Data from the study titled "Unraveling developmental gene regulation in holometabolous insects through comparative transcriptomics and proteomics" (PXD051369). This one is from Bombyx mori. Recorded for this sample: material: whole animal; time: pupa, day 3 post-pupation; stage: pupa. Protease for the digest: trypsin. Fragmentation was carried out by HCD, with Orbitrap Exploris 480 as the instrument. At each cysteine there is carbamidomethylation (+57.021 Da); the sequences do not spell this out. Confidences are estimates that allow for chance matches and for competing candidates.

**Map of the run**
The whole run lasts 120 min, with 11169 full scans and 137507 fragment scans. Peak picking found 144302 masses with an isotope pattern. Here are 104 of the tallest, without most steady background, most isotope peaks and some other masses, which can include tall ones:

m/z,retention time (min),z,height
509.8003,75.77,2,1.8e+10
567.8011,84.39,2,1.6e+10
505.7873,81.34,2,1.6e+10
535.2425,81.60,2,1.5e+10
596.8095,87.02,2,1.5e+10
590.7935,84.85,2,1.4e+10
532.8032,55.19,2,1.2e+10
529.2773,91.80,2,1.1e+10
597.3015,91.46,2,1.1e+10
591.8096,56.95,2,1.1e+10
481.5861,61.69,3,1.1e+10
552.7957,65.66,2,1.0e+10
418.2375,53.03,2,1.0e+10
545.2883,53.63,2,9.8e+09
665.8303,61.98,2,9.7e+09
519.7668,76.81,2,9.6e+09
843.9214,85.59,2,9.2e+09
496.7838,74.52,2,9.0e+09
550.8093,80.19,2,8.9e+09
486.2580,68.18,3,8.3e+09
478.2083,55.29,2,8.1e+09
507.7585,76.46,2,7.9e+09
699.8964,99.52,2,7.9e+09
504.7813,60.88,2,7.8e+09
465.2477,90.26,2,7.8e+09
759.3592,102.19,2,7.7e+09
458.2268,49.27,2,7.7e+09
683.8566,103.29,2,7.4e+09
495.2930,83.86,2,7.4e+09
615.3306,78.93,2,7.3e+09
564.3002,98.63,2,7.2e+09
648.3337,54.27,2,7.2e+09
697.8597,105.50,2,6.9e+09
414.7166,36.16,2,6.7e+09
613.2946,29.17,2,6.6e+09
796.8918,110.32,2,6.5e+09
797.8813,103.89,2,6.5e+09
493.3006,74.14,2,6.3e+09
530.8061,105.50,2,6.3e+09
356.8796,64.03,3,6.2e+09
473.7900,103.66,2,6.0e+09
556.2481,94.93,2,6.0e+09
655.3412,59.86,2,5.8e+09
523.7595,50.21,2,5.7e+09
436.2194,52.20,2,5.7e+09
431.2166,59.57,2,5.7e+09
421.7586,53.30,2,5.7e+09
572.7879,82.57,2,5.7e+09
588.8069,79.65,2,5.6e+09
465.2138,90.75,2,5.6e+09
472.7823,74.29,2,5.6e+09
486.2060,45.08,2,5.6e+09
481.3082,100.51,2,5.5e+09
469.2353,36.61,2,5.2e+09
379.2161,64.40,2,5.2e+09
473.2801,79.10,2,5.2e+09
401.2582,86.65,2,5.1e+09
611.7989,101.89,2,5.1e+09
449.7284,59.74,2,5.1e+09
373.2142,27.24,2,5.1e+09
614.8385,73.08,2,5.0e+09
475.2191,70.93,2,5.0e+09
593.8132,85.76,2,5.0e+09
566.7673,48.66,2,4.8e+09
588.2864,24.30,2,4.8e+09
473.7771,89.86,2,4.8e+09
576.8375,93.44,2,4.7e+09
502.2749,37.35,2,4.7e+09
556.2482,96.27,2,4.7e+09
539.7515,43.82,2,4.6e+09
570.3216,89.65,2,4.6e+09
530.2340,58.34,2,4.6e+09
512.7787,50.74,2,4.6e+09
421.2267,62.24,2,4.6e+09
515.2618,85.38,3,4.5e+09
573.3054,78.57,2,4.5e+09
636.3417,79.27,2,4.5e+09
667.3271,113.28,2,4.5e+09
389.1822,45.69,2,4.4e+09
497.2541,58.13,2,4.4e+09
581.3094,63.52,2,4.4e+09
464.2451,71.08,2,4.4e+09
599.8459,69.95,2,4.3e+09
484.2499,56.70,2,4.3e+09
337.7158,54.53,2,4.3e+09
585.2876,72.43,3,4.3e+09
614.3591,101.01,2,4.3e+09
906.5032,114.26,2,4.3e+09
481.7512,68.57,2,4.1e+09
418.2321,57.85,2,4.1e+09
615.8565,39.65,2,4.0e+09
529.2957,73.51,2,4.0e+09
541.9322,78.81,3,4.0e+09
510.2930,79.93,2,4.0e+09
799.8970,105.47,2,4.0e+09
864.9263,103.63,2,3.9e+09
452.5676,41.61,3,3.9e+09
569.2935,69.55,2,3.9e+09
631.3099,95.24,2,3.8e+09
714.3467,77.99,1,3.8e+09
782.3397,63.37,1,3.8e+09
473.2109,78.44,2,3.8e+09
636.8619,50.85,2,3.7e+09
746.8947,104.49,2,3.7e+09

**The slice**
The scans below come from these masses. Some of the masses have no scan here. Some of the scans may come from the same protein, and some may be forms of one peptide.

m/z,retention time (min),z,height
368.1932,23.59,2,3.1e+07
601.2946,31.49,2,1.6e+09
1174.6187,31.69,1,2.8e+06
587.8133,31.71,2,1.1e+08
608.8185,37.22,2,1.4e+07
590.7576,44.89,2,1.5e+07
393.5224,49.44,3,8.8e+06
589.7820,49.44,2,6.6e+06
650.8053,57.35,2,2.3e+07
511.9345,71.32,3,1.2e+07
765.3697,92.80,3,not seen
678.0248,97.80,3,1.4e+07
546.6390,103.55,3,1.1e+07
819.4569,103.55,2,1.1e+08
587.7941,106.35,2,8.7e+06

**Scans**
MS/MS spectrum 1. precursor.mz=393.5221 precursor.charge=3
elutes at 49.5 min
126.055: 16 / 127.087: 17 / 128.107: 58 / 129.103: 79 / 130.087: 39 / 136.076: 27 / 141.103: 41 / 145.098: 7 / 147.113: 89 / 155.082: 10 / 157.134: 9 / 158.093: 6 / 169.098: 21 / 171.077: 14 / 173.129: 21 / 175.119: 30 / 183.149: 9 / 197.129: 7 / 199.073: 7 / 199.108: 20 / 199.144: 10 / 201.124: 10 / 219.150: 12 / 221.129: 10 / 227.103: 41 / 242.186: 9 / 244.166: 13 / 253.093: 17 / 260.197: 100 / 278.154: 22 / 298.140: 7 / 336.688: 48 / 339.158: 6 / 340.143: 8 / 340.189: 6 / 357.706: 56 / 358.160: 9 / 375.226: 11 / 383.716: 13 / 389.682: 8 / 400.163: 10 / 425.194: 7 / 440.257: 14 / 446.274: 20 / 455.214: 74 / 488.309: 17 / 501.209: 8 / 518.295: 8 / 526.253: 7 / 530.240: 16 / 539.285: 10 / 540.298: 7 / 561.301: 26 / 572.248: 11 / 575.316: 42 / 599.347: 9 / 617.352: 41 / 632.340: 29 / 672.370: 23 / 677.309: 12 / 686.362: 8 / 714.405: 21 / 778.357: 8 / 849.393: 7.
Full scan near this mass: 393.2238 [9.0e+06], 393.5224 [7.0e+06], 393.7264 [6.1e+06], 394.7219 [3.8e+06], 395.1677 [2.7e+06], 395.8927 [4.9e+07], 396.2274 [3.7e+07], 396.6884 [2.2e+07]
Suggested sequence: ESLATFHDMK
Posterior probability: 0.99
Labelled peaks:
126.055: 16 "?" / 127.087: 17 "?" / 128.107: 58 "?" / 129.103: 79 "y1-H2O+" / 130.087: 39 "y1-NH3+" / 136.076: 27 "?" / 141.103: 41 "?" / 145.098: 7 "?" / 147.113: 89 "y1+" / 155.082: 10 "?" / 157.134: 9 "?" / 158.093: 6 "?" / 169.098: 21 "?" / 171.077: 14 "?" / 173.129: 21 "?" / 175.119: 30 "?" / 183.149: 9 "?" / 197.129: 7 "?" / 199.073: 7 "b2-H2O+" / 199.108: 20 "?" / 199.144: 10 "?" / 201.124: 10 "?" / 219.150: 12 "?" / 221.129: 10 "?" / 227.103: 41 "?" / 242.186: 9 "?" / 244.166: 13 "?" / 253.093: 17 "?" / 260.197: 100 "?" / 278.154: 22 "y2+" / 298.140: 7 "?" / 336.688: 48 "?" / 339.158: 6 "y5++" / 340.143: 8 "?" / 340.189: 6 "?" / 357.706: 56 "?" / 358.160: 9 "?" / 375.226: 11 "?" / 383.716: 13 "?" / 389.682: 8 "y6++" / 400.163: 10 "?" / 425.194: 7 "?" / 440.257: 14 "?" / 446.274: 20 "?" / 455.214: 74 "?" / 488.309: 17 "?" / 501.209: 8 "?" / 518.295: 8 "?" / 526.253: 7 "?" / 530.240: 16 "y4+" / 539.285: 10 "?" / 540.298: 7 "?" / 561.301: 26 "?" / 572.248: 11 "?" / 575.316: 42 "?" / 599.347: 9 "?" / 617.352: 41 "?" / 632.340: 29 "?" / 672.370: 23 "?" / 677.309: 12 "y5+" / 686.362: 8 "?" / 714.405: 21 "?" / 778.357: 8 "y6+" / 849.393: 7 "y7+".
Likely interfering peptide: APEIDIK [z=2] - b2+ 169.098, y2+ 260.197, b3+ 298.140, y3+ 375.226, y4+ 488.309, b5+ 526.253, y5+ 617.352, y6+ 714.405

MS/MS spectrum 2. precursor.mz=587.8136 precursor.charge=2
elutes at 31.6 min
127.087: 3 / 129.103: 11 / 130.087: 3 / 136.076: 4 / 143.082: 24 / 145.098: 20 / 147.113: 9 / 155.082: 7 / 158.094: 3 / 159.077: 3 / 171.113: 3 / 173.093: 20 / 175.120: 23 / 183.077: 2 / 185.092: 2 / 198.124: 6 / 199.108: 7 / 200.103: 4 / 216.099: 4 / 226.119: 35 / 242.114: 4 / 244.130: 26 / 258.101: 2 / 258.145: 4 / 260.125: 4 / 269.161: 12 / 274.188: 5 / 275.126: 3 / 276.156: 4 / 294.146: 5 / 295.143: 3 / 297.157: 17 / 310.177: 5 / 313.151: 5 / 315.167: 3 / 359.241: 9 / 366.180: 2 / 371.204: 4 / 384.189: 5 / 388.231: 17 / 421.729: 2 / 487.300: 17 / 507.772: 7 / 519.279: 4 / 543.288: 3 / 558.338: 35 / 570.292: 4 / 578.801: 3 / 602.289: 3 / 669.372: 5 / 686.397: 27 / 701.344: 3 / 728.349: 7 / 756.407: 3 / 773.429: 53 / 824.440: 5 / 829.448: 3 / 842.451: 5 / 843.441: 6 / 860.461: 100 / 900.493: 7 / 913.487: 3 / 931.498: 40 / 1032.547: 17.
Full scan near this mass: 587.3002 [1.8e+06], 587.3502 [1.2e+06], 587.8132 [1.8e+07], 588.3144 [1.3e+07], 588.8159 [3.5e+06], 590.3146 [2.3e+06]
Suggested sequence: AATASSQAVNVR
Posterior probability: 0.99
Labelled peaks:
127.087: 3 "?" / 129.103: 11 "?" / 130.087: 3 "?" / 136.076: 4 "?" / 143.082: 24 "b2+" / 145.098: 20 "int AT-CO" / 147.113: 9 "?" / 155.082: 7 "int AT-H2O" / 158.094: 3 "y1-NH3+" / 159.077: 3 "int AS" / 171.113: 3 "int AV" / 173.093: 20 "int AT" / 175.120: 23 "y1+" / 183.077: 2 "?" / 185.092: 2 "?" / 198.124: 6 "?" / 199.108: 7 "?" / 200.103: 4 "int QA" / 216.099: 4 "int SQ" / 226.119: 35 "b3-H2O+" / 242.114: 4 "int TAS-H2O" / 244.130: 26 "b3+" / 258.101: 2 "?" / 258.145: 4 "?" / 260.125: 4 "int TAS" / 269.161: 12 "?" / 274.188: 5 "y2+" / 275.126: 3 "?" / 276.156: 4 "?" / 294.146: 5 "?" / 295.143: 3 "?" / 297.157: 17 "b4-H2O+" / 310.177: 5 "?" / 313.151: 5 "?" / 315.167: 3 "b4+" / 359.241: 9 "?" / 366.180: 2 "?" / 371.204: 4 "y3-NH3+" / 384.189: 5 "b5-H2O+" / 388.231: 17 "y3+" / 421.729: 2 "y8-H2O++" / 487.300: 17 "y4+" / 507.772: 7 "y10-H2O++" / 519.279: 4 "?" / 543.288: 3 "y11-H2O++" / 558.338: 35 "y5+" / 570.292: 4 "?" / 578.801: 3 "?" / 602.289: 3 "?" / 669.372: 5 "y6-NH3+" / 686.397: 27 "y6+" / 701.344: 3 "?" / 728.349: 7 "?" / 756.407: 3 "y7-NH3+" / 773.429: 53 "y7+" / 824.440: 5 "?" / 829.448: 3 "?" / 842.451: 5 "y8-H2O+" / 843.441: 6 "y8-NH3+" / 860.461: 100 "y8+" / 900.493: 7 "?" / 913.487: 3 "y9-H2O+" / 931.498: 40 "y9+" / 1032.547: 17 "y10+".

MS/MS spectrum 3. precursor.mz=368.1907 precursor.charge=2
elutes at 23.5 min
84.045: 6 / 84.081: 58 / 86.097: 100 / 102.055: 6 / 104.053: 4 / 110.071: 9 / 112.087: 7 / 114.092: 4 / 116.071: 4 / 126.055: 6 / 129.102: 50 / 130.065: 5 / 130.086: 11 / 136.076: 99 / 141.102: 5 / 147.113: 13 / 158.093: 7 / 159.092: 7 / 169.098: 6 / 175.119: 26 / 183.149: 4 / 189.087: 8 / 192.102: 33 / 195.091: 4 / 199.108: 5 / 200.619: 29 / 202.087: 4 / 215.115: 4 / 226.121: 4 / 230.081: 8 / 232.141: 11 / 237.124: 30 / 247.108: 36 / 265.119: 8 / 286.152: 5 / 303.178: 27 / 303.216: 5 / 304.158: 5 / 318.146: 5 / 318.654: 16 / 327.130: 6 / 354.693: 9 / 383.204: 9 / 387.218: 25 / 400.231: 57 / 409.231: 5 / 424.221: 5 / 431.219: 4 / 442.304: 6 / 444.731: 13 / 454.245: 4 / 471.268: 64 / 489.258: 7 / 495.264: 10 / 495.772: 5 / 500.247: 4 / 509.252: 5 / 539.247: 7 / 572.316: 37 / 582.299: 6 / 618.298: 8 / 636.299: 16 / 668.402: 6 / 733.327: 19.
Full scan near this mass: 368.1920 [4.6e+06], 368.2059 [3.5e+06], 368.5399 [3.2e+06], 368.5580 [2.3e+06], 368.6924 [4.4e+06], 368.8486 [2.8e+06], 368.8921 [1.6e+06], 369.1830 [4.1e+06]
Suggested sequence: YTAPAGR
Posterior probability: 0.90
Labelled peaks:
84.045: 6 "?" / 84.081: 58 "?" / 86.097: 100 "?" / 102.055: 6 "?" / 104.053: 4 "?" / 110.071: 9 "?" / 112.087: 7 "imm(R-NH3)" / 114.092: 4 "?" / 116.071: 4 "?" / 126.055: 6 "?" / 129.102: 50 "?" / 130.065: 5 "?" / 130.086: 11 "?" / 136.076: 99 "imm(Y)" / 141.102: 5 "int AP-CO" / 147.113: 13 "?" / 158.093: 7 "y1-NH3+" / 159.092: 7 "?" / 169.098: 6 "int AP" / 175.119: 26 "y1+" / 183.149: 4 "?" / 189.087: 8 "?" / 192.102: 33 "?" / 195.091: 4 "?" / 199.108: 5 "?" / 200.619: 29 "y4++" / 202.087: 4 "?" / 215.115: 4 "y2-NH3+" / 226.121: 4 "int PAG" / 230.081: 8 "?" / 232.141: 11 "y2+" / 237.124: 30 "a2+" / 247.108: 36 "b2-H2O+" / 265.119: 8 "b2+" / 286.152: 5 "y3-NH3+" / 303.178: 27 "y3+" / 303.216: 5 "?" / 304.158: 5 "?" / 318.146: 5 "b3-H2O+" / 318.654: 16 "?" / 327.130: 6 "?" / 354.693: 9 "?" / 383.204: 9 "y4-NH3+" / 387.218: 25 "?" / 400.231: 57 "y4+" / 409.231: 5 "?" / 424.221: 5 "?" / 431.219: 4 "?" / 442.304: 6 "?" / 444.731: 13 "?" / 454.245: 4 "y5-NH3+" / 471.268: 64 "y5+" / 489.258: 7 "?" / 495.264: 10 "?" / 495.772: 5 "?" / 500.247: 4 "?" / 509.252: 5 "?" / 539.247: 7 "?" / 572.316: 37 "y6+" / 582.299: 6 "?" / 618.298: 8 "?" / 636.299: 16 "?" / 668.402: 6 "?" / 733.327: 19 "?".

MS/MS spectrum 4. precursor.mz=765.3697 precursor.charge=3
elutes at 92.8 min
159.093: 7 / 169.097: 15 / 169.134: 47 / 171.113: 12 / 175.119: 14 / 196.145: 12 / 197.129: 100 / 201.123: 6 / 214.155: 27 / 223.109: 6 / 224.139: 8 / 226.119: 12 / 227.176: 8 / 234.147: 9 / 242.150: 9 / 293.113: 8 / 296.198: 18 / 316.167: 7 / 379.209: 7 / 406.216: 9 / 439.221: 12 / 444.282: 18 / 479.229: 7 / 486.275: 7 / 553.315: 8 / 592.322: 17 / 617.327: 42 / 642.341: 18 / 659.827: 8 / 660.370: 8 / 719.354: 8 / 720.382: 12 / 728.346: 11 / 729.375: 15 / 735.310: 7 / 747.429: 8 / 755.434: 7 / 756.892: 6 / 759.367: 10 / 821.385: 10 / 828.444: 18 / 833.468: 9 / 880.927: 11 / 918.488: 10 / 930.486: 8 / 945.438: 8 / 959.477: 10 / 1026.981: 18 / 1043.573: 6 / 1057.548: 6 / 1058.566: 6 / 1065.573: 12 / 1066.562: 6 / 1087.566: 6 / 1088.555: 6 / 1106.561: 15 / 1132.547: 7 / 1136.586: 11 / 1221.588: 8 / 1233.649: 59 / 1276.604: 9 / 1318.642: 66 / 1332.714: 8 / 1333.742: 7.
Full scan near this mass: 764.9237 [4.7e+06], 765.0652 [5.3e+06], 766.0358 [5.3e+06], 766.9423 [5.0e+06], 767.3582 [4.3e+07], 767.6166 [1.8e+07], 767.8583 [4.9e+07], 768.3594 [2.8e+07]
Suggested sequence: QLYESAFHPDSGELQNVFGR
Posterior probability: 0.99
Labelled peaks:
159.093: 7 "?" / 169.097: 15 "?" / 169.134: 47 "?" / 171.113: 12 "?" / 175.119: 14 "y1+" / 196.145: 12 "?" / 197.129: 100 "?" / 201.123: 6 "?" / 214.155: 27 "a2+" / 223.109: 6 "?" / 224.139: 8 "b2-H2O+" / 226.119: 12 "?" / 227.176: 8 "?" / 234.147: 9 "?" / 242.150: 9 "b2+" / 293.113: 8 "?" / 296.198: 18 "?" / 316.167: 7 "?" / 379.209: 7 "y3+" / 406.216: 9 "?" / 439.221: 12 "?" / 444.282: 18 "?" / 479.229: 7 "?" / 486.275: 7 "?" / 553.315: 8 "?" / 592.322: 17 "y5+" / 617.327: 42 "?" / 642.341: 18 "?" / 659.827: 8 "y12++" / 660.370: 8 "?" / 719.354: 8 "y13-H2O++" / 720.382: 12 "y6+" / 728.346: 11 "?" / 729.375: 15 "?" / 735.310: 7 "?" / 747.429: 8 "?" / 755.434: 7 "?" / 756.892: 6 "?" / 759.367: 10 "p-H2O+++" / 821.385: 10 "b7-H2O+" / 828.444: 18 "?" / 833.468: 9 "y7+" / 880.927: 11 "y16++" / 918.488: 10 "?" / 930.486: 8 "?" / 945.438: 8 "y17++" / 959.477: 10 "?" / 1026.981: 18 "y18++" / 1043.573: 6 "?" / 1057.548: 6 "?" / 1058.566: 6 "?" / 1065.573: 12 "?" / 1066.562: 6 "?" / 1087.566: 6 "?" / 1088.555: 6 "y10-H2O+" / 1106.561: 15 "y10+" / 1132.547: 7 "?" / 1136.586: 11 "?" / 1221.588: 8 "y11+" / 1233.649: 59 "?" / 1276.604: 9 "?" / 1318.642: 66 "y12+" / 1332.714: 8 "?" / 1333.742: 7 "?".
Likely interfering peptide: VPVPAFYIHVMQK [z=2] - b2+ 197.129, b3+ 296.198, y3+ 406.216, y5+ 642.341, y7+ 918.488, y10+ 1233.649, y11+ 1332.714

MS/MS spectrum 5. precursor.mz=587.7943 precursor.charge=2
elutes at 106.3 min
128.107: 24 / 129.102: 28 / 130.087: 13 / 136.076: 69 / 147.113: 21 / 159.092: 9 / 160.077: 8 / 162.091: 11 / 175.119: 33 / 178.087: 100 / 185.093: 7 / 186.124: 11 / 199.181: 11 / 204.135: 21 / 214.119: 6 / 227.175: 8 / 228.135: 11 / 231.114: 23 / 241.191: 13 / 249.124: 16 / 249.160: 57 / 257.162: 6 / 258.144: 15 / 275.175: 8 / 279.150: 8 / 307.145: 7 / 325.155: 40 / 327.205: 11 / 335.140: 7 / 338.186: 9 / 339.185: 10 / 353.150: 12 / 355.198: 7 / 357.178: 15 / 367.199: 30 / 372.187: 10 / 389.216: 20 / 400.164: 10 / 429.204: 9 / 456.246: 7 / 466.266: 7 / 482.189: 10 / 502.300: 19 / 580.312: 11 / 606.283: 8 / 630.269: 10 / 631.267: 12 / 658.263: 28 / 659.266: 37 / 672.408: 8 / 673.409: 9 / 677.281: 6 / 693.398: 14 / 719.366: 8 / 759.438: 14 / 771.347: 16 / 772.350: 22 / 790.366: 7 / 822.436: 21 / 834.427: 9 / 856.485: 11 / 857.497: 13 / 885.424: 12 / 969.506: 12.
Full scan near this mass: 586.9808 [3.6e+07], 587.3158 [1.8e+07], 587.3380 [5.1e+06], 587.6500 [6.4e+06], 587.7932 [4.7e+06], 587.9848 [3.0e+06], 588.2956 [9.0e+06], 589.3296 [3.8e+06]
Suggested sequence: (+42.01)-YFEINPPPR
Posterior probability: 0.40
Other contenders: something else (0.60)
Labelled peaks:
128.107: 24 "?" / 129.102: 28 "?" / 130.087: 13 "?" / 136.076: 69 "imm(Y)" / 147.113: 21 "?" / 159.092: 9 "?" / 160.077: 8 "?" / 162.091: 11 "?" / 175.119: 33 "y1+" / 178.087: 100 "a1+" / 185.093: 7 "?" / 186.124: 11 "?" / 199.181: 11 "?" / 204.135: 21 "?" / 214.119: 6 "?" / 227.175: 8 "?" / 228.135: 11 "?" / 231.114: 23 "?" / 241.191: 13 "?" / 249.124: 16 "?" / 249.160: 57 "?" / 257.162: 6 "?" / 258.144: 15 "?" / 275.175: 8 "?" / 279.150: 8 "?" / 307.145: 7 "?" / 325.155: 40 "a2+" / 327.205: 11 "?" / 335.140: 7 "b2-H2O+" / 338.186: 9 "?" / 339.185: 10 "?" / 353.150: 12 "b2+" / 355.198: 7 "?" / 357.178: 15 "?" / 367.199: 30 "?" / 372.187: 10 "?" / 389.216: 20 "?" / 400.164: 10 "?" / 429.204: 9 "?" / 456.246: 7 "?" / 466.266: 7 "y4+" / 482.189: 10 "b3+" / 502.300: 19 "?" / 580.312: 11 "y5+" / 606.283: 8 "?" / 630.269: 10 "?" / 631.267: 12 "?" / 658.263: 28 "?" / 659.266: 37 "?" / 672.408: 8 "?" / 673.409: 9 "?" / 677.281: 6 "?" / 693.398: 14 "y6+" / 719.366: 8 "?" / 759.438: 14 "?" / 771.347: 16 "?" / 772.350: 22 "?" / 790.366: 7 "?" / 822.436: 21 "y7+" / 834.427: 9 "?" / 856.485: 11 "?" / 857.497: 13 "?" / 885.424: 12 "b7-H2O+" / 969.506: 12 "y8+".

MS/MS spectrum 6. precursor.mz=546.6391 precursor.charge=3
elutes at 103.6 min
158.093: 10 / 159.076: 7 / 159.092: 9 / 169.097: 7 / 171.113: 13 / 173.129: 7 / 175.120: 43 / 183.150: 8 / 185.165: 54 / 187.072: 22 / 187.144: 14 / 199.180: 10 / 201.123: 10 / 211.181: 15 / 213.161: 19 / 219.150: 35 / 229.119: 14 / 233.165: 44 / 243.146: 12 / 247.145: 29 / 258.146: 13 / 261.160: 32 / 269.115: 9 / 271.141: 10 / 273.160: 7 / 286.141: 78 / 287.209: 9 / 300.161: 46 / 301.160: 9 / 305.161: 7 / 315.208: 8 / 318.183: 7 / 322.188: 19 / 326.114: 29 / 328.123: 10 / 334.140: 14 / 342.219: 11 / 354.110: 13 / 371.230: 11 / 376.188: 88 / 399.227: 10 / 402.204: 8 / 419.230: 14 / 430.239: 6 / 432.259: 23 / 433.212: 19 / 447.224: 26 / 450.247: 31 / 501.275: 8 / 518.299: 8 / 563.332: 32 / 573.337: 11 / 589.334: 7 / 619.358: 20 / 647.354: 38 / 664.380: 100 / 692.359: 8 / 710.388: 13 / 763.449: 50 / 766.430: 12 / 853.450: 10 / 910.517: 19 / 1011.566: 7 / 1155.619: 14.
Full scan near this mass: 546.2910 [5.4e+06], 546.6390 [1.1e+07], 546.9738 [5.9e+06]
Suggested sequence: LVGGGVGSTFVTLQFR
Posterior probability: 0.99
Labelled peaks:
158.093: 10 "y1-NH3+" / 159.076: 7 "?" / 159.092: 9 "?" / 169.097: 7 "?" / 171.113: 13 "?" / 173.129: 7 "?" / 175.120: 43 "y1+" / 183.150: 8 "?" / 185.165: 54 "a2+" / 187.072: 22 "?" / 187.144: 14 "?" / 199.180: 10 "?" / 201.123: 10 "?" / 211.181: 15 "?" / 213.161: 19 "b2+" / 219.150: 35 "?" / 229.119: 14 "?" / 233.165: 44 "?" / 243.146: 12 "?" / 247.145: 29 "?" / 258.146: 13 "?" / 261.160: 32 "?" / 269.115: 9 "?" / 271.141: 10 "int VGGG" / 273.160: 7 "?" / 286.141: 78 "?" / 287.209: 9 "?" / 300.161: 46 "?" / 301.160: 9 "?" / 305.161: 7 "y2-NH3+" / 315.208: 8 "?" / 318.183: 7 "?" / 322.188: 19 "y2+" / 326.114: 29 "?" / 328.123: 10 "?" / 334.140: 14 "?" / 342.219: 11 "?" / 354.110: 13 "?" / 371.230: 11 "?" / 376.188: 88 "?" / 399.227: 10 "?" / 402.204: 8 "?" / 419.230: 14 "?" / 430.239: 6 "?" / 432.259: 23 "?" / 433.212: 19 "?" / 447.224: 26 "?" / 450.247: 31 "y3+" / 501.275: 8 "?" / 518.299: 8 "?" / 563.332: 32 "y4+" / 573.337: 11 "?" / 589.334: 7 "?" / 619.358: 20 "?" / 647.354: 38 "y5-NH3+" / 664.380: 100 "y5+" / 692.359: 8 "?" / 710.388: 13 "b9-H2O+" / 763.449: 50 "y6+" / 766.430: 12 "?" / 853.450: 10 "?" / 910.517: 19 "y7+" / 1011.566: 7 "y8+" / 1155.619: 14 "y10+".

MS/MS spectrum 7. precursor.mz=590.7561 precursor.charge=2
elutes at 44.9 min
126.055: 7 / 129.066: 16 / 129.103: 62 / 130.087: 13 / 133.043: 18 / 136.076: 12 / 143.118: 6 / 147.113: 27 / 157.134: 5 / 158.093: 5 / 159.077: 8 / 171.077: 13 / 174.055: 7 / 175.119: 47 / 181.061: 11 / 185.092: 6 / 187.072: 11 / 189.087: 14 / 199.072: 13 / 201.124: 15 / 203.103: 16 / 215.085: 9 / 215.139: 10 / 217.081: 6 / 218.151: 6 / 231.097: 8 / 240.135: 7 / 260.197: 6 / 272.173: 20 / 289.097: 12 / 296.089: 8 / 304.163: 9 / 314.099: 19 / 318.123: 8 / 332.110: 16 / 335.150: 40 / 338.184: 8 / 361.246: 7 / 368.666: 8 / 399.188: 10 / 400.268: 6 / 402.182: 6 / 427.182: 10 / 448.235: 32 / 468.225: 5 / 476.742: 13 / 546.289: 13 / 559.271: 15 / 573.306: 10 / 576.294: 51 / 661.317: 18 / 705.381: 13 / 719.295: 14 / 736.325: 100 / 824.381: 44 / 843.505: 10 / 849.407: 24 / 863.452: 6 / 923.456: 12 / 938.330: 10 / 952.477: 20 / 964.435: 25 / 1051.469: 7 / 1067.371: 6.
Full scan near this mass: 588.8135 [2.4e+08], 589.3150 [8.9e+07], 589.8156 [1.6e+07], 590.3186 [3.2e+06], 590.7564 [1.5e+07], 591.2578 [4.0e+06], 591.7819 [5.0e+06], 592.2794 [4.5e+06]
Suggested sequence: ESDLCQICR
Posterior probability: 0.99
Labelled peaks:
126.055: 7 "?" / 129.066: 16 "?" / 129.103: 62 "?" / 130.087: 13 "?" / 133.043: 18 "imm(C(cam))" / 136.076: 12 "?" / 143.118: 6 "?" / 147.113: 27 "?" / 157.134: 5 "?" / 158.093: 5 "y1-NH3+" / 159.077: 8 "?" / 171.077: 13 "?" / 174.055: 7 "?" / 175.119: 47 "y1+" / 181.061: 11 "?" / 185.092: 6 "?" / 187.072: 11 "?" / 189.087: 14 "a2+" / 199.072: 13 "b2-H2O+" / 201.124: 15 "?" / 203.103: 16 "?" / 215.085: 9 "?" / 215.139: 10 "?" / 217.081: 6 "b2+" / 218.151: 6 "?" / 231.097: 8 "?" / 240.135: 7 "?" / 260.197: 6 "?" / 272.173: 20 "?" / 289.097: 12 "int CQ" / 296.089: 8 "?" / 304.163: 9 "?" / 314.099: 19 "b3-H2O+" / 318.123: 8 "y2-NH3+" / 332.110: 16 "b3+" / 335.150: 40 "y2+" / 338.184: 8 "?" / 361.246: 7 "?" / 368.666: 8 "y5++" / 399.188: 10 "?" / 400.268: 6 "?" / 402.182: 6 "int LCQ" / 427.182: 10 "b4-H2O+" / 448.235: 32 "y3+" / 468.225: 5 "?" / 476.742: 13 "?" / 546.289: 13 "?" / 559.271: 15 "y4-NH3+" / 573.306: 10 "?" / 576.294: 51 "y4+" / 661.317: 18 "?" / 705.381: 13 "?" / 719.295: 14 "y5-NH3+" / 736.325: 100 "y5+" / 824.381: 44 "?" / 843.505: 10 "?" / 849.407: 24 "y6+" / 863.452: 6 "?" / 923.456: 12 "?" / 938.330: 10 "?" / 952.477: 20 "?" / 964.435: 25 "y7+" / 1051.469: 7 "y8+" / 1067.371: 6 "?".

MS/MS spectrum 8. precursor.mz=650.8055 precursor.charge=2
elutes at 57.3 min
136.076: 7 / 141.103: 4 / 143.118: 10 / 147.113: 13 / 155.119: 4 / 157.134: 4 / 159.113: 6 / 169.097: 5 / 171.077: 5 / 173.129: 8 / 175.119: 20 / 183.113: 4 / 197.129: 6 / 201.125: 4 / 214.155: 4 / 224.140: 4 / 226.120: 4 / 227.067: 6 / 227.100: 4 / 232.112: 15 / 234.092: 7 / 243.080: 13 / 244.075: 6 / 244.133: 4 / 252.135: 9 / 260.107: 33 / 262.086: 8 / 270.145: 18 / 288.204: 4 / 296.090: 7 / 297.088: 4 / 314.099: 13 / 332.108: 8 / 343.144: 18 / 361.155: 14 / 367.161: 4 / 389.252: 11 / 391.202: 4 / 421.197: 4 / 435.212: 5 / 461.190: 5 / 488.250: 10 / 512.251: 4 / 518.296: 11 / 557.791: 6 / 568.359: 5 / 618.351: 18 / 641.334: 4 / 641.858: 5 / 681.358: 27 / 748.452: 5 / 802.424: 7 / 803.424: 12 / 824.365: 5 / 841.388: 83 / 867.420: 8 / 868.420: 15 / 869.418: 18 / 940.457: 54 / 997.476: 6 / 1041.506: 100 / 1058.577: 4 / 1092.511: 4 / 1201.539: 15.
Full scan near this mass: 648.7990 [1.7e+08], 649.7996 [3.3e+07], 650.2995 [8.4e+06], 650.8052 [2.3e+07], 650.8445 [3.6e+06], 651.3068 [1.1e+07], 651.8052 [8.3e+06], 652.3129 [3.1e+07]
Suggested sequence: VCTVCYETLR
Posterior probability: 0.99
Labelled peaks:
136.076: 7 "imm(Y)" / 141.103: 4 "?" / 143.118: 10 "?" / 147.113: 13 "?" / 155.119: 4 "?" / 157.134: 4 "?" / 159.113: 6 "?" / 169.097: 5 "?" / 171.077: 5 "?" / 173.129: 8 "int TV-CO" / 175.119: 20 "y1+" / 183.113: 4 "int TV-H2O" / 197.129: 6 "?" / 201.125: 4 "int TV" / 214.155: 4 "?" / 224.140: 4 "?" / 226.120: 4 "?" / 227.067: 6 "?" / 227.100: 4 "?" / 232.112: 15 "a2+" / 234.092: 7 "int CT-CO" / 243.080: 13 "?" / 244.075: 6 "int CT-H2O" / 244.133: 4 "?" / 252.135: 9 "?" / 260.107: 33 "b2+" / 262.086: 8 "int CT" / 270.145: 18 "?" / 288.204: 4 "y2+" / 296.090: 7 "?" / 297.088: 4 "?" / 314.099: 13 "?" / 332.108: 8 "?" / 343.144: 18 "b3-H2O+" / 361.155: 14 "b3+" / 367.161: 4 "?" / 389.252: 11 "y3+" / 391.202: 4 "?" / 421.197: 4 "y6++" / 435.212: 5 "?" / 461.190: 5 "?" / 488.250: 10 "?" / 512.251: 4 "y8-H2O++" / 518.296: 11 "y4+" / 557.791: 6 "?" / 568.359: 5 "?" / 618.351: 18 "?" / 641.334: 4 "?" / 641.858: 5 "?" / 681.358: 27 "y5+" / 748.452: 5 "?" / 802.424: 7 "?" / 803.424: 12 "?" / 824.365: 5 "y6-NH3+" / 841.388: 83 "y6+" / 867.420: 8 "?" / 868.420: 15 "?" / 869.418: 18 "?" / 940.457: 54 "y7+" / 997.476: 6 "?" / 1041.506: 100 "y8+" / 1058.577: 4 "?" / 1092.511: 4 "?" / 1201.539: 15 "y9+".

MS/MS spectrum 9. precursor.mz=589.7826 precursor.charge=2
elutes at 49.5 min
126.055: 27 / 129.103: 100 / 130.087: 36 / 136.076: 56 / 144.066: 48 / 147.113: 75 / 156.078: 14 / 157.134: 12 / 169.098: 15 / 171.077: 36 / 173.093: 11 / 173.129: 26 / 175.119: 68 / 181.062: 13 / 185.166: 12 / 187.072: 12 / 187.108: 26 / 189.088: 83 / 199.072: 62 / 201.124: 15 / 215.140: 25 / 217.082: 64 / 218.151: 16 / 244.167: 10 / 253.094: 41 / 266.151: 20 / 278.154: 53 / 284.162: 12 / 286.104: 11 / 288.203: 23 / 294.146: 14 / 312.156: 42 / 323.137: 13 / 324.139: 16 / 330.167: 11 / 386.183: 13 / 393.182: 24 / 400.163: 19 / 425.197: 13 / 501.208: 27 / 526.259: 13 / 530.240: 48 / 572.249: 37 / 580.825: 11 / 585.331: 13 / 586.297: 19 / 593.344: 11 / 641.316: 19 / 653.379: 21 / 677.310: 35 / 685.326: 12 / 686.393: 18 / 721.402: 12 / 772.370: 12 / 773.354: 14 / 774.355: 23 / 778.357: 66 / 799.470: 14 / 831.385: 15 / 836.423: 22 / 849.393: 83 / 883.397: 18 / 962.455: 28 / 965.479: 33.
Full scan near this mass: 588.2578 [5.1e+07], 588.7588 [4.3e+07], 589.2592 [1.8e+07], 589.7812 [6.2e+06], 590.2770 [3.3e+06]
Same neutral mass as scan 1, in a different charge state and at about the same time. The peaks in common include that scan's y1+, y2+, y4+, y5+, y6+ and y7+.
Suggested sequence: ESLATFHDMK
Posterior probability: 0.99
Labelled peaks:
126.055: 27 "?" / 129.103: 100 "y1-H2O+" / 130.087: 36 "y1-NH3+" / 136.076: 56 "?" / 144.066: 48 "?" / 147.113: 75 "y1+" / 156.078: 14 "?" / 157.134: 12 "?" / 169.098: 15 "?" / 171.077: 36 "?" / 173.093: 11 "int AT" / 173.129: 26 "int SL-CO" / 175.119: 68 "?" / 181.062: 13 "?" / 185.166: 12 "?" / 187.072: 12 "?" / 187.108: 26 "?" / 189.088: 83 "a2+" / 199.072: 62 "b2-H2O+" / 201.124: 15 "int SL" / 215.140: 25 "?" / 217.082: 64 "b2+" / 218.151: 16 "?" / 244.167: 10 "?" / 253.094: 41 "int HD" / 266.151: 20 "?" / 278.154: 53 "y2+" / 284.162: 12 "?" / 286.104: 11 "?" / 288.203: 23 "?" / 294.146: 14 "?" / 312.156: 42 "b3-H2O+" / 323.137: 13 "?" / 324.139: 16 "?" / 330.167: 11 "b3+" / 386.183: 13 "int TFH" / 393.182: 24 "y3+" / 400.163: 19 "int FHD" / 425.197: 13 "y7++" / 501.208: 27 "int TFHD" / 526.259: 13 "?" / 530.240: 48 "y4+" / 572.249: 37 "?" / 580.825: 11 "?" / 585.331: 13 "?" / 586.297: 19 "?" / 593.344: 11 "?" / 641.316: 19 "?" / 653.379: 21 "?" / 677.310: 35 "y5+" / 685.326: 12 "?" / 686.393: 18 "?" / 721.402: 12 "?" / 772.370: 12 "?" / 773.354: 14 "?" / 774.355: 23 "?" / 778.357: 66 "y6+" / 799.470: 14 "?" / 831.385: 15 "y7-H2O+" / 836.423: 22 "?" / 849.393: 83 "y7+" / 883.397: 18 "b8-H2O+" / 962.455: 28 "?" / 965.479: 33 "?".

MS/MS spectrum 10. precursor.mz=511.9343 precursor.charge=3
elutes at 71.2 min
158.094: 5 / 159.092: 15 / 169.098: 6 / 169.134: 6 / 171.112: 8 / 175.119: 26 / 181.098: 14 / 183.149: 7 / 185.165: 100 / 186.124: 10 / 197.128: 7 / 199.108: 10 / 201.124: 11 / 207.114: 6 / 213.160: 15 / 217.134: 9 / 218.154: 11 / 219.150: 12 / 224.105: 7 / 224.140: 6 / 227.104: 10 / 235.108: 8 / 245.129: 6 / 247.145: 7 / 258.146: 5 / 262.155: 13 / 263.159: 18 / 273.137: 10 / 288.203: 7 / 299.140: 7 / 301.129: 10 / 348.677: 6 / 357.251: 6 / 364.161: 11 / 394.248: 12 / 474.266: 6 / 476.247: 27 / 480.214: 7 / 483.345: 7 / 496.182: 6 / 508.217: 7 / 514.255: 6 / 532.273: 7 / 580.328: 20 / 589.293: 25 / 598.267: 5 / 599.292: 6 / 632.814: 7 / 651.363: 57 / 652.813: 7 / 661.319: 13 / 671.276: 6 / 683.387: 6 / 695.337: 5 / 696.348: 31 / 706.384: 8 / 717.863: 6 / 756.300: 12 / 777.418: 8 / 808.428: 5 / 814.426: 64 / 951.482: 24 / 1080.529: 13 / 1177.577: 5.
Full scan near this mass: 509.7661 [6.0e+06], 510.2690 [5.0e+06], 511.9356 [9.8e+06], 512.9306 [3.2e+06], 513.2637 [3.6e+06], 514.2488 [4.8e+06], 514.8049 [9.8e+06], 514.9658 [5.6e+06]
Suggested sequence: RGYHFNVQIWGR as its M+1 isotope
Posterior probability: 0.35
Other contenders: LVQQEFKEEIDR (0.25); something else (0.40)
Different peptides fit this precursor.
Labelled peaks for the leading candidate:
158.094: 5 "y1-NH3+" / 159.092: 15 "imm(W)" / 169.098: 6 "?" / 169.134: 6 "?" / 171.112: 8 "?" / 175.119: 26 "y1+" / 181.098: 14 "?" / 183.149: 7 "?" / 185.165: 100 "?" / 186.124: 10 "?" / 197.128: 7 "?" / 199.108: 10 "?" / 201.124: 11 "?" / 207.114: 6 "?" / 213.160: 15 "?" / 217.134: 9 "?" / 218.154: 11 "?" / 219.150: 12 "?" / 224.105: 7 "?" / 224.140: 6 "?" / 227.104: 10 "?" / 235.108: 8 "?" / 245.129: 6 "?" / 247.145: 7 "?" / 258.146: 5 "?" / 262.155: 13 "?" / 263.159: 18 "?" / 273.137: 10 "?" / 288.203: 7 "?" / 299.140: 7 "?" / 301.129: 10 "?" / 348.677: 6 "?" / 357.251: 6 "?" / 364.161: 11 "?" / 394.248: 12 "?" / 474.266: 6 "?" / 476.247: 27 "?" / 480.214: 7 "?" / 483.345: 7 "?" / 496.182: 6 "?" / 508.217: 7 "?" / 514.255: 6 "b4+" / 532.273: 7 "?" / 580.328: 20 "?" / 589.293: 25 "?" / 598.267: 5 "?" / 599.292: 6 "?" / 632.814: 7 "?" / 651.363: 57 "?" / 652.813: 7 "?" / 661.319: 13 "b5+" / 671.276: 6 "?" / 683.387: 6 "?" / 695.337: 5 "?" / 696.348: 31 "?" / 706.384: 8 "?" / 717.863: 6 "?" / 756.300: 12 "?" / 777.418: 8 "?" / 808.428: 5 "?" / 814.426: 64 "?" / 951.482: 24 "?" / 1080.529: 13 "?" / 1177.577: 5 "?".

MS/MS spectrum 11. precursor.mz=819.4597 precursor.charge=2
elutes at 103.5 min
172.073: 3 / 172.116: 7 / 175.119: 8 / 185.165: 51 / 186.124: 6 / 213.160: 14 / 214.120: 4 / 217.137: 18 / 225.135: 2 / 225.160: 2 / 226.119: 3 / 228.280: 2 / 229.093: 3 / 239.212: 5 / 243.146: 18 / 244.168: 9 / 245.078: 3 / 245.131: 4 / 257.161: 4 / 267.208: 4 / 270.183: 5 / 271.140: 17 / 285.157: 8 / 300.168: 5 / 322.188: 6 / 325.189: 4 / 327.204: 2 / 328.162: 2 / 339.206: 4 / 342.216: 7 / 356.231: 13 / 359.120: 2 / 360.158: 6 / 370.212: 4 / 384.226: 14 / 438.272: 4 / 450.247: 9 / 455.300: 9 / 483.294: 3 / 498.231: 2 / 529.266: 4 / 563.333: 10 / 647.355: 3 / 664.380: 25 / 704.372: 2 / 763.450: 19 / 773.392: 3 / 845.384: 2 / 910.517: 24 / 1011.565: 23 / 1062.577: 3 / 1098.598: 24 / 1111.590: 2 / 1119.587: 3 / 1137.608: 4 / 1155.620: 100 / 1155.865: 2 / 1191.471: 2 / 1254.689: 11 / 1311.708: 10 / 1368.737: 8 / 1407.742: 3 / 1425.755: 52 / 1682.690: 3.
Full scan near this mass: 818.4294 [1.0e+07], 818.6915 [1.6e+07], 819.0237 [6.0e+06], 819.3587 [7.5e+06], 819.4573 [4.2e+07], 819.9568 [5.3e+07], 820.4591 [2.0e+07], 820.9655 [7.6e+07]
The same neutral mass as scan 6, in a different charge state and at about the same time. Recurring here: that scan's y2+, y3+, y4+, y5+, y6+, y7+, y8+ and y10+.
Suggested sequence: LVGGGVGSTFVTLQFR
Posterior probability: 0.90
Labelled peaks:
172.073: 3 "int GGG" / 172.116: 7 "?" / 175.119: 8 "y1+" / 185.165: 51 "a2+" / 186.124: 6 "?" / 213.160: 14 "b2+" / 214.120: 4 "int VGG" / 217.137: 18 "?" / 225.135: 2 "?" / 225.160: 2 "?" / 226.119: 3 "?" / 228.280: 2 "?" / 229.093: 3 "?" / 239.212: 5 "?" / 243.146: 18 "?" / 244.168: 9 "?" / 245.078: 3 "?" / 245.131: 4 "?" / 257.161: 4 "?" / 267.208: 4 "?" / 270.183: 5 "b3+" / 271.140: 17 "int VGGG" / 285.157: 8 "?" / 300.168: 5 "?" / 322.188: 6 "y2+" / 325.189: 4 "?" / 327.204: 2 "b4+" / 328.162: 2 "?" / 339.206: 4 "?" / 342.216: 7 "?" / 356.231: 13 "a5+" / 359.120: 2 "?" / 360.158: 6 "?" / 370.212: 4 "?" / 384.226: 14 "b5+" / 438.272: 4 "?" / 450.247: 9 "y3+" / 455.300: 9 "a6+" / 483.294: 3 "b6+" / 498.231: 2 "?" / 529.266: 4 "?" / 563.333: 10 "y4+" / 647.355: 3 "y5-NH3+" / 664.380: 25 "y5+" / 704.372: 2 "y14-H2O++" / 763.450: 19 "y6+" / 773.392: 3 "?" / 845.384: 2 "?" / 910.517: 24 "y7+" / 1011.565: 23 "y8+" / 1062.577: 3 "?" / 1098.598: 24 "y9+" / 1111.590: 2 "?" / 1119.587: 3 "?" / 1137.608: 4 "y10-H2O+" / 1155.620: 100 "y10+" / 1155.865: 2 "?" / 1191.471: 2 "?" / 1254.689: 11 "y11+" / 1311.708: 10 "y12+" / 1368.737: 8 "y13+" / 1407.742: 3 "y14-H2O+" / 1425.755: 52 "y14+" / 1682.690: 3 "?".

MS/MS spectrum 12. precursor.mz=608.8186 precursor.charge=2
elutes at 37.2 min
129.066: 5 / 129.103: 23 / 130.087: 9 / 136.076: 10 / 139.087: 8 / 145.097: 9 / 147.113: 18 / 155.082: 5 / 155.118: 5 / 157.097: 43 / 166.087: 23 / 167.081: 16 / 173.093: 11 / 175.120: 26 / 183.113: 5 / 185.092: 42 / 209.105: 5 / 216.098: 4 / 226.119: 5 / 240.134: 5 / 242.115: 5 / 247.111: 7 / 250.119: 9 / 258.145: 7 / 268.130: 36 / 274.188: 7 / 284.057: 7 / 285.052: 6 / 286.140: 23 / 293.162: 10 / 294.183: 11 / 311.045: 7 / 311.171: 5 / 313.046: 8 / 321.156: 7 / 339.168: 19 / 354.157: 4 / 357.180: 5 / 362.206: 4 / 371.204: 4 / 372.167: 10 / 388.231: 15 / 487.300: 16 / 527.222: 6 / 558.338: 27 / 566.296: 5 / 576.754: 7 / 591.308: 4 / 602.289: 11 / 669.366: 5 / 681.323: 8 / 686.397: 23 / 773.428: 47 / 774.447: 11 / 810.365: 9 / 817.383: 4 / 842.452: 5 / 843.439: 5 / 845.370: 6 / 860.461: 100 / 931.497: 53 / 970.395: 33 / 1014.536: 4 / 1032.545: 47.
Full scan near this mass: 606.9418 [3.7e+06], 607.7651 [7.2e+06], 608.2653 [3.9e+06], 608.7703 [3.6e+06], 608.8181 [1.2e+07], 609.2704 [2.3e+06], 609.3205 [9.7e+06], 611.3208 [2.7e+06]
Relative to scan 2, the neutral mass is about 42.01 Da heavier. Recurring here: that scan's y3+, y4+, y5+, y6+, y7+, y8+, y9+ and y10+. Shifted by that mass: scan 2's b2+ to 185.092, b3+ to 286.140, b4+ to 357.180.
Suggested sequence: (+42.01)-AATASSQAVNVR
Posterior probability: 0.85
Other contenders: something else (0.15)
Labelled peaks:
129.066: 5 "?" / 129.103: 23 "?" / 130.087: 9 "?" / 136.076: 10 "?" / 139.087: 8 "?" / 145.097: 9 "int AT-CO" / 147.113: 18 "?" / 155.082: 5 "int AT-H2O" / 155.118: 5 "?" / 157.097: 43 "a2+" / 166.087: 23 "?" / 167.081: 16 "b2-H2O+" / 173.093: 11 "int AT" / 175.120: 26 "y1+" / 183.113: 5 "?" / 185.092: 42 "b2+" / 209.105: 5 "?" / 216.098: 4 "int SQ" / 226.119: 5 "?" / 240.134: 5 "?" / 242.115: 5 "?" / 247.111: 7 "?" / 250.119: 9 "?" / 258.145: 7 "a3+" / 268.130: 36 "b3-H2O+" / 274.188: 7 "y2+" / 284.057: 7 "?" / 285.052: 6 "?" / 286.140: 23 "b3+" / 293.162: 10 "?" / 294.183: 11 "?" / 311.045: 7 "?" / 311.171: 5 "?" / 313.046: 8 "?" / 321.156: 7 "?" / 339.168: 19 "b4-H2O+" / 354.157: 4 "?" / 357.180: 5 "b4+" / 362.206: 4 "?" / 371.204: 4 "y3-NH3+" / 372.167: 10 "?" / 388.231: 15 "y3+" / 487.300: 16 "y4+" / 527.222: 6 "?" / 558.338: 27 "y5+" / 566.296: 5 "?" / 576.754: 7 "?" / 591.308: 4 "?" / 602.289: 11 "?" / 669.366: 5 "y6-NH3+" / 681.323: 8 "?" / 686.397: 23 "y6+" / 773.428: 47 "y7+" / 774.447: 11 "?" / 810.365: 9 "?" / 817.383: 4 "?" / 842.452: 5 "y8-H2O+" / 843.439: 5 "y8-NH3+" / 845.370: 6 "?" / 860.461: 100 "y8+" / 931.497: 53 "y9+" / 970.395: 33 "?" / 1014.536: 4 "y10-H2O+" / 1032.545: 47 "y10+".

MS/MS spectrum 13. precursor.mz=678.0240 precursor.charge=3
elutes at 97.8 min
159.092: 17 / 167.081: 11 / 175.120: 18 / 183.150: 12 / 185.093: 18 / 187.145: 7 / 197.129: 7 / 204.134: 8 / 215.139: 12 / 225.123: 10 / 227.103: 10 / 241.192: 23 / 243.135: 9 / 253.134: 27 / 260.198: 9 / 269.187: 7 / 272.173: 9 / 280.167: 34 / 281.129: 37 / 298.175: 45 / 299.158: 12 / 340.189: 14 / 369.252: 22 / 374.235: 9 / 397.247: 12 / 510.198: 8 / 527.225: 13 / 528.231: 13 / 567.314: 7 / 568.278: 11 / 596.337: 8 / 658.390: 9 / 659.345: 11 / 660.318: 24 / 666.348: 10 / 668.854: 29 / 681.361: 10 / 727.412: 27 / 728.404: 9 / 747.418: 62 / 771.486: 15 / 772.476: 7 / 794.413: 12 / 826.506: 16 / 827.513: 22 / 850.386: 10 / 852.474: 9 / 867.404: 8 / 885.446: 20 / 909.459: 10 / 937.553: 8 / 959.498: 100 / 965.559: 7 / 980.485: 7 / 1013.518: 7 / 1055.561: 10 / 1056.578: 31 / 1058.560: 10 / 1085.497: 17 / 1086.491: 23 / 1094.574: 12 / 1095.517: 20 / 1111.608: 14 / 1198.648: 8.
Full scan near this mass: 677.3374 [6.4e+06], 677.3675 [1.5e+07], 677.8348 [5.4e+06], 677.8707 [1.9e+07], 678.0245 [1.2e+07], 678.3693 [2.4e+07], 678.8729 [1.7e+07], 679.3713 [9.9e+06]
Suggested sequence: RIDITQPLWDQSTFVGR
Posterior probability: 0.90
Labelled peaks:
159.092: 17 "imm(W)" / 167.081: 11 "?" / 175.120: 18 "y1+" / 183.150: 12 "?" / 185.093: 18 "?" / 187.145: 7 "?" / 197.129: 7 "?" / 204.134: 8 "?" / 215.139: 12 "?" / 225.123: 10 "?" / 227.103: 10 "?" / 241.192: 23 "?" / 243.135: 9 "?" / 253.134: 27 "?" / 260.198: 9 "?" / 269.187: 7 "?" / 272.173: 9 "?" / 280.167: 34 "?" / 281.129: 37 "?" / 298.175: 45 "?" / 299.158: 12 "?" / 340.189: 14 "?" / 369.252: 22 "?" / 374.235: 9 "?" / 397.247: 12 "?" / 510.198: 8 "?" / 527.225: 13 "?" / 528.231: 13 "?" / 567.314: 7 "?" / 568.278: 11 "?" / 596.337: 8 "?" / 658.390: 9 "?" / 659.345: 11 "?" / 660.318: 24 "?" / 666.348: 10 "y6+" / 668.854: 29 "?" / 681.361: 10 "?" / 727.412: 27 "b6+" / 728.404: 9 "?" / 747.418: 62 "?" / 771.486: 15 "?" / 772.476: 7 "?" / 794.413: 12 "y7+" / 826.506: 16 "?" / 827.513: 22 "?" / 850.386: 10 "?" / 852.474: 9 "?" / 867.404: 8 "?" / 885.446: 20 "?" / 909.459: 10 "y8+" / 937.553: 8 "b8+" / 959.498: 100 "?" / 965.559: 7 "?" / 980.485: 7 "?" / 1013.518: 7 "?" / 1055.561: 10 "?" / 1056.578: 31 "?" / 1058.560: 10 "?" / 1085.497: 17 "?" / 1086.491: 23 "?" / 1094.574: 12 "?" / 1095.517: 20 "y9+" / 1111.608: 14 "?" / 1198.648: 8 "?".

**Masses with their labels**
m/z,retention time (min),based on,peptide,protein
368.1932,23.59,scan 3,YTAPAGR,Salivary secreted peptide (A0A8R2R6D1)
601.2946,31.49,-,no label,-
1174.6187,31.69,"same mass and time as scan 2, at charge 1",AATASSQAVNVR,Salivary secreted peptide (A0A8R2R6D1)
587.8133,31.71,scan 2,AATASSQAVNVR,Salivary secreted peptide (A0A8R2R6D1)
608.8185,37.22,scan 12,(+42.01)-AATASSQAVNVR,Salivary secreted peptide (A0A8R2R6D1)
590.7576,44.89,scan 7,ESDLCQICR,FYVE-type domain-containing protein (A0A8R2LUL6)
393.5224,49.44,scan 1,ESLATFHDMK,FYVE-type domain-containing protein (A0A8R2LUL6)
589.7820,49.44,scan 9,ESLATFHDMK,FYVE-type domain-containing protein (A0A8R2LUL6)
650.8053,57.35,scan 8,VCTVCYETLR,FYVE-type domain-containing protein (A0A8R2LUL6)
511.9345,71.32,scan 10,RGYHFNVQIWGR as its M+1 isotope (only a guess),"Salivary secreted peptide (A0A8R2R6D1), if the peptide is right"
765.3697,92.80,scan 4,QLYESAFHPDSGELQNVFGR,Sidoreflexin (A0A8R1WJR2)
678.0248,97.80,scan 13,RIDITQPLWDQSTFVGR,Sidoreflexin (A0A8R1WJR2)
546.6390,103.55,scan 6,LVGGGVGSTFVTLQFR,Salivary secreted peptide (A0A8R2R6D1)
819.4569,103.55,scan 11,LVGGGVGSTFVTLQFR,Salivary secreted peptide (A0A8R2R6D1)
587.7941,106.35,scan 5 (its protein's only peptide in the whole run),(+42.01)-YFEINPPPR (only a guess),"Uncharacterized protein (A0A8R2HLD9), if the peptide is right (rests on one peptide)"

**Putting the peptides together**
- Scans 1, 7, 8 and 9: 3 peptides of FYVE-type domain-containing protein (A0A8R2LUL6). These scans cover residues 291-299, 351-360 and 365-374 of its 418 residues.
- Scans 2, 3, 6, 11 and 12: 3 peptides of Salivary secreted peptide (100216500, A0A8R2R6D1). These scans cover residues 52-70 and 90-105 of its 121 residues. Scan 10 may belong here too.
- Scans 4 and 13: 2 peptides of Sidoreflexin (A0A8R1WJR2). These scans cover residues 6-22 and 71-90 of its 327 residues.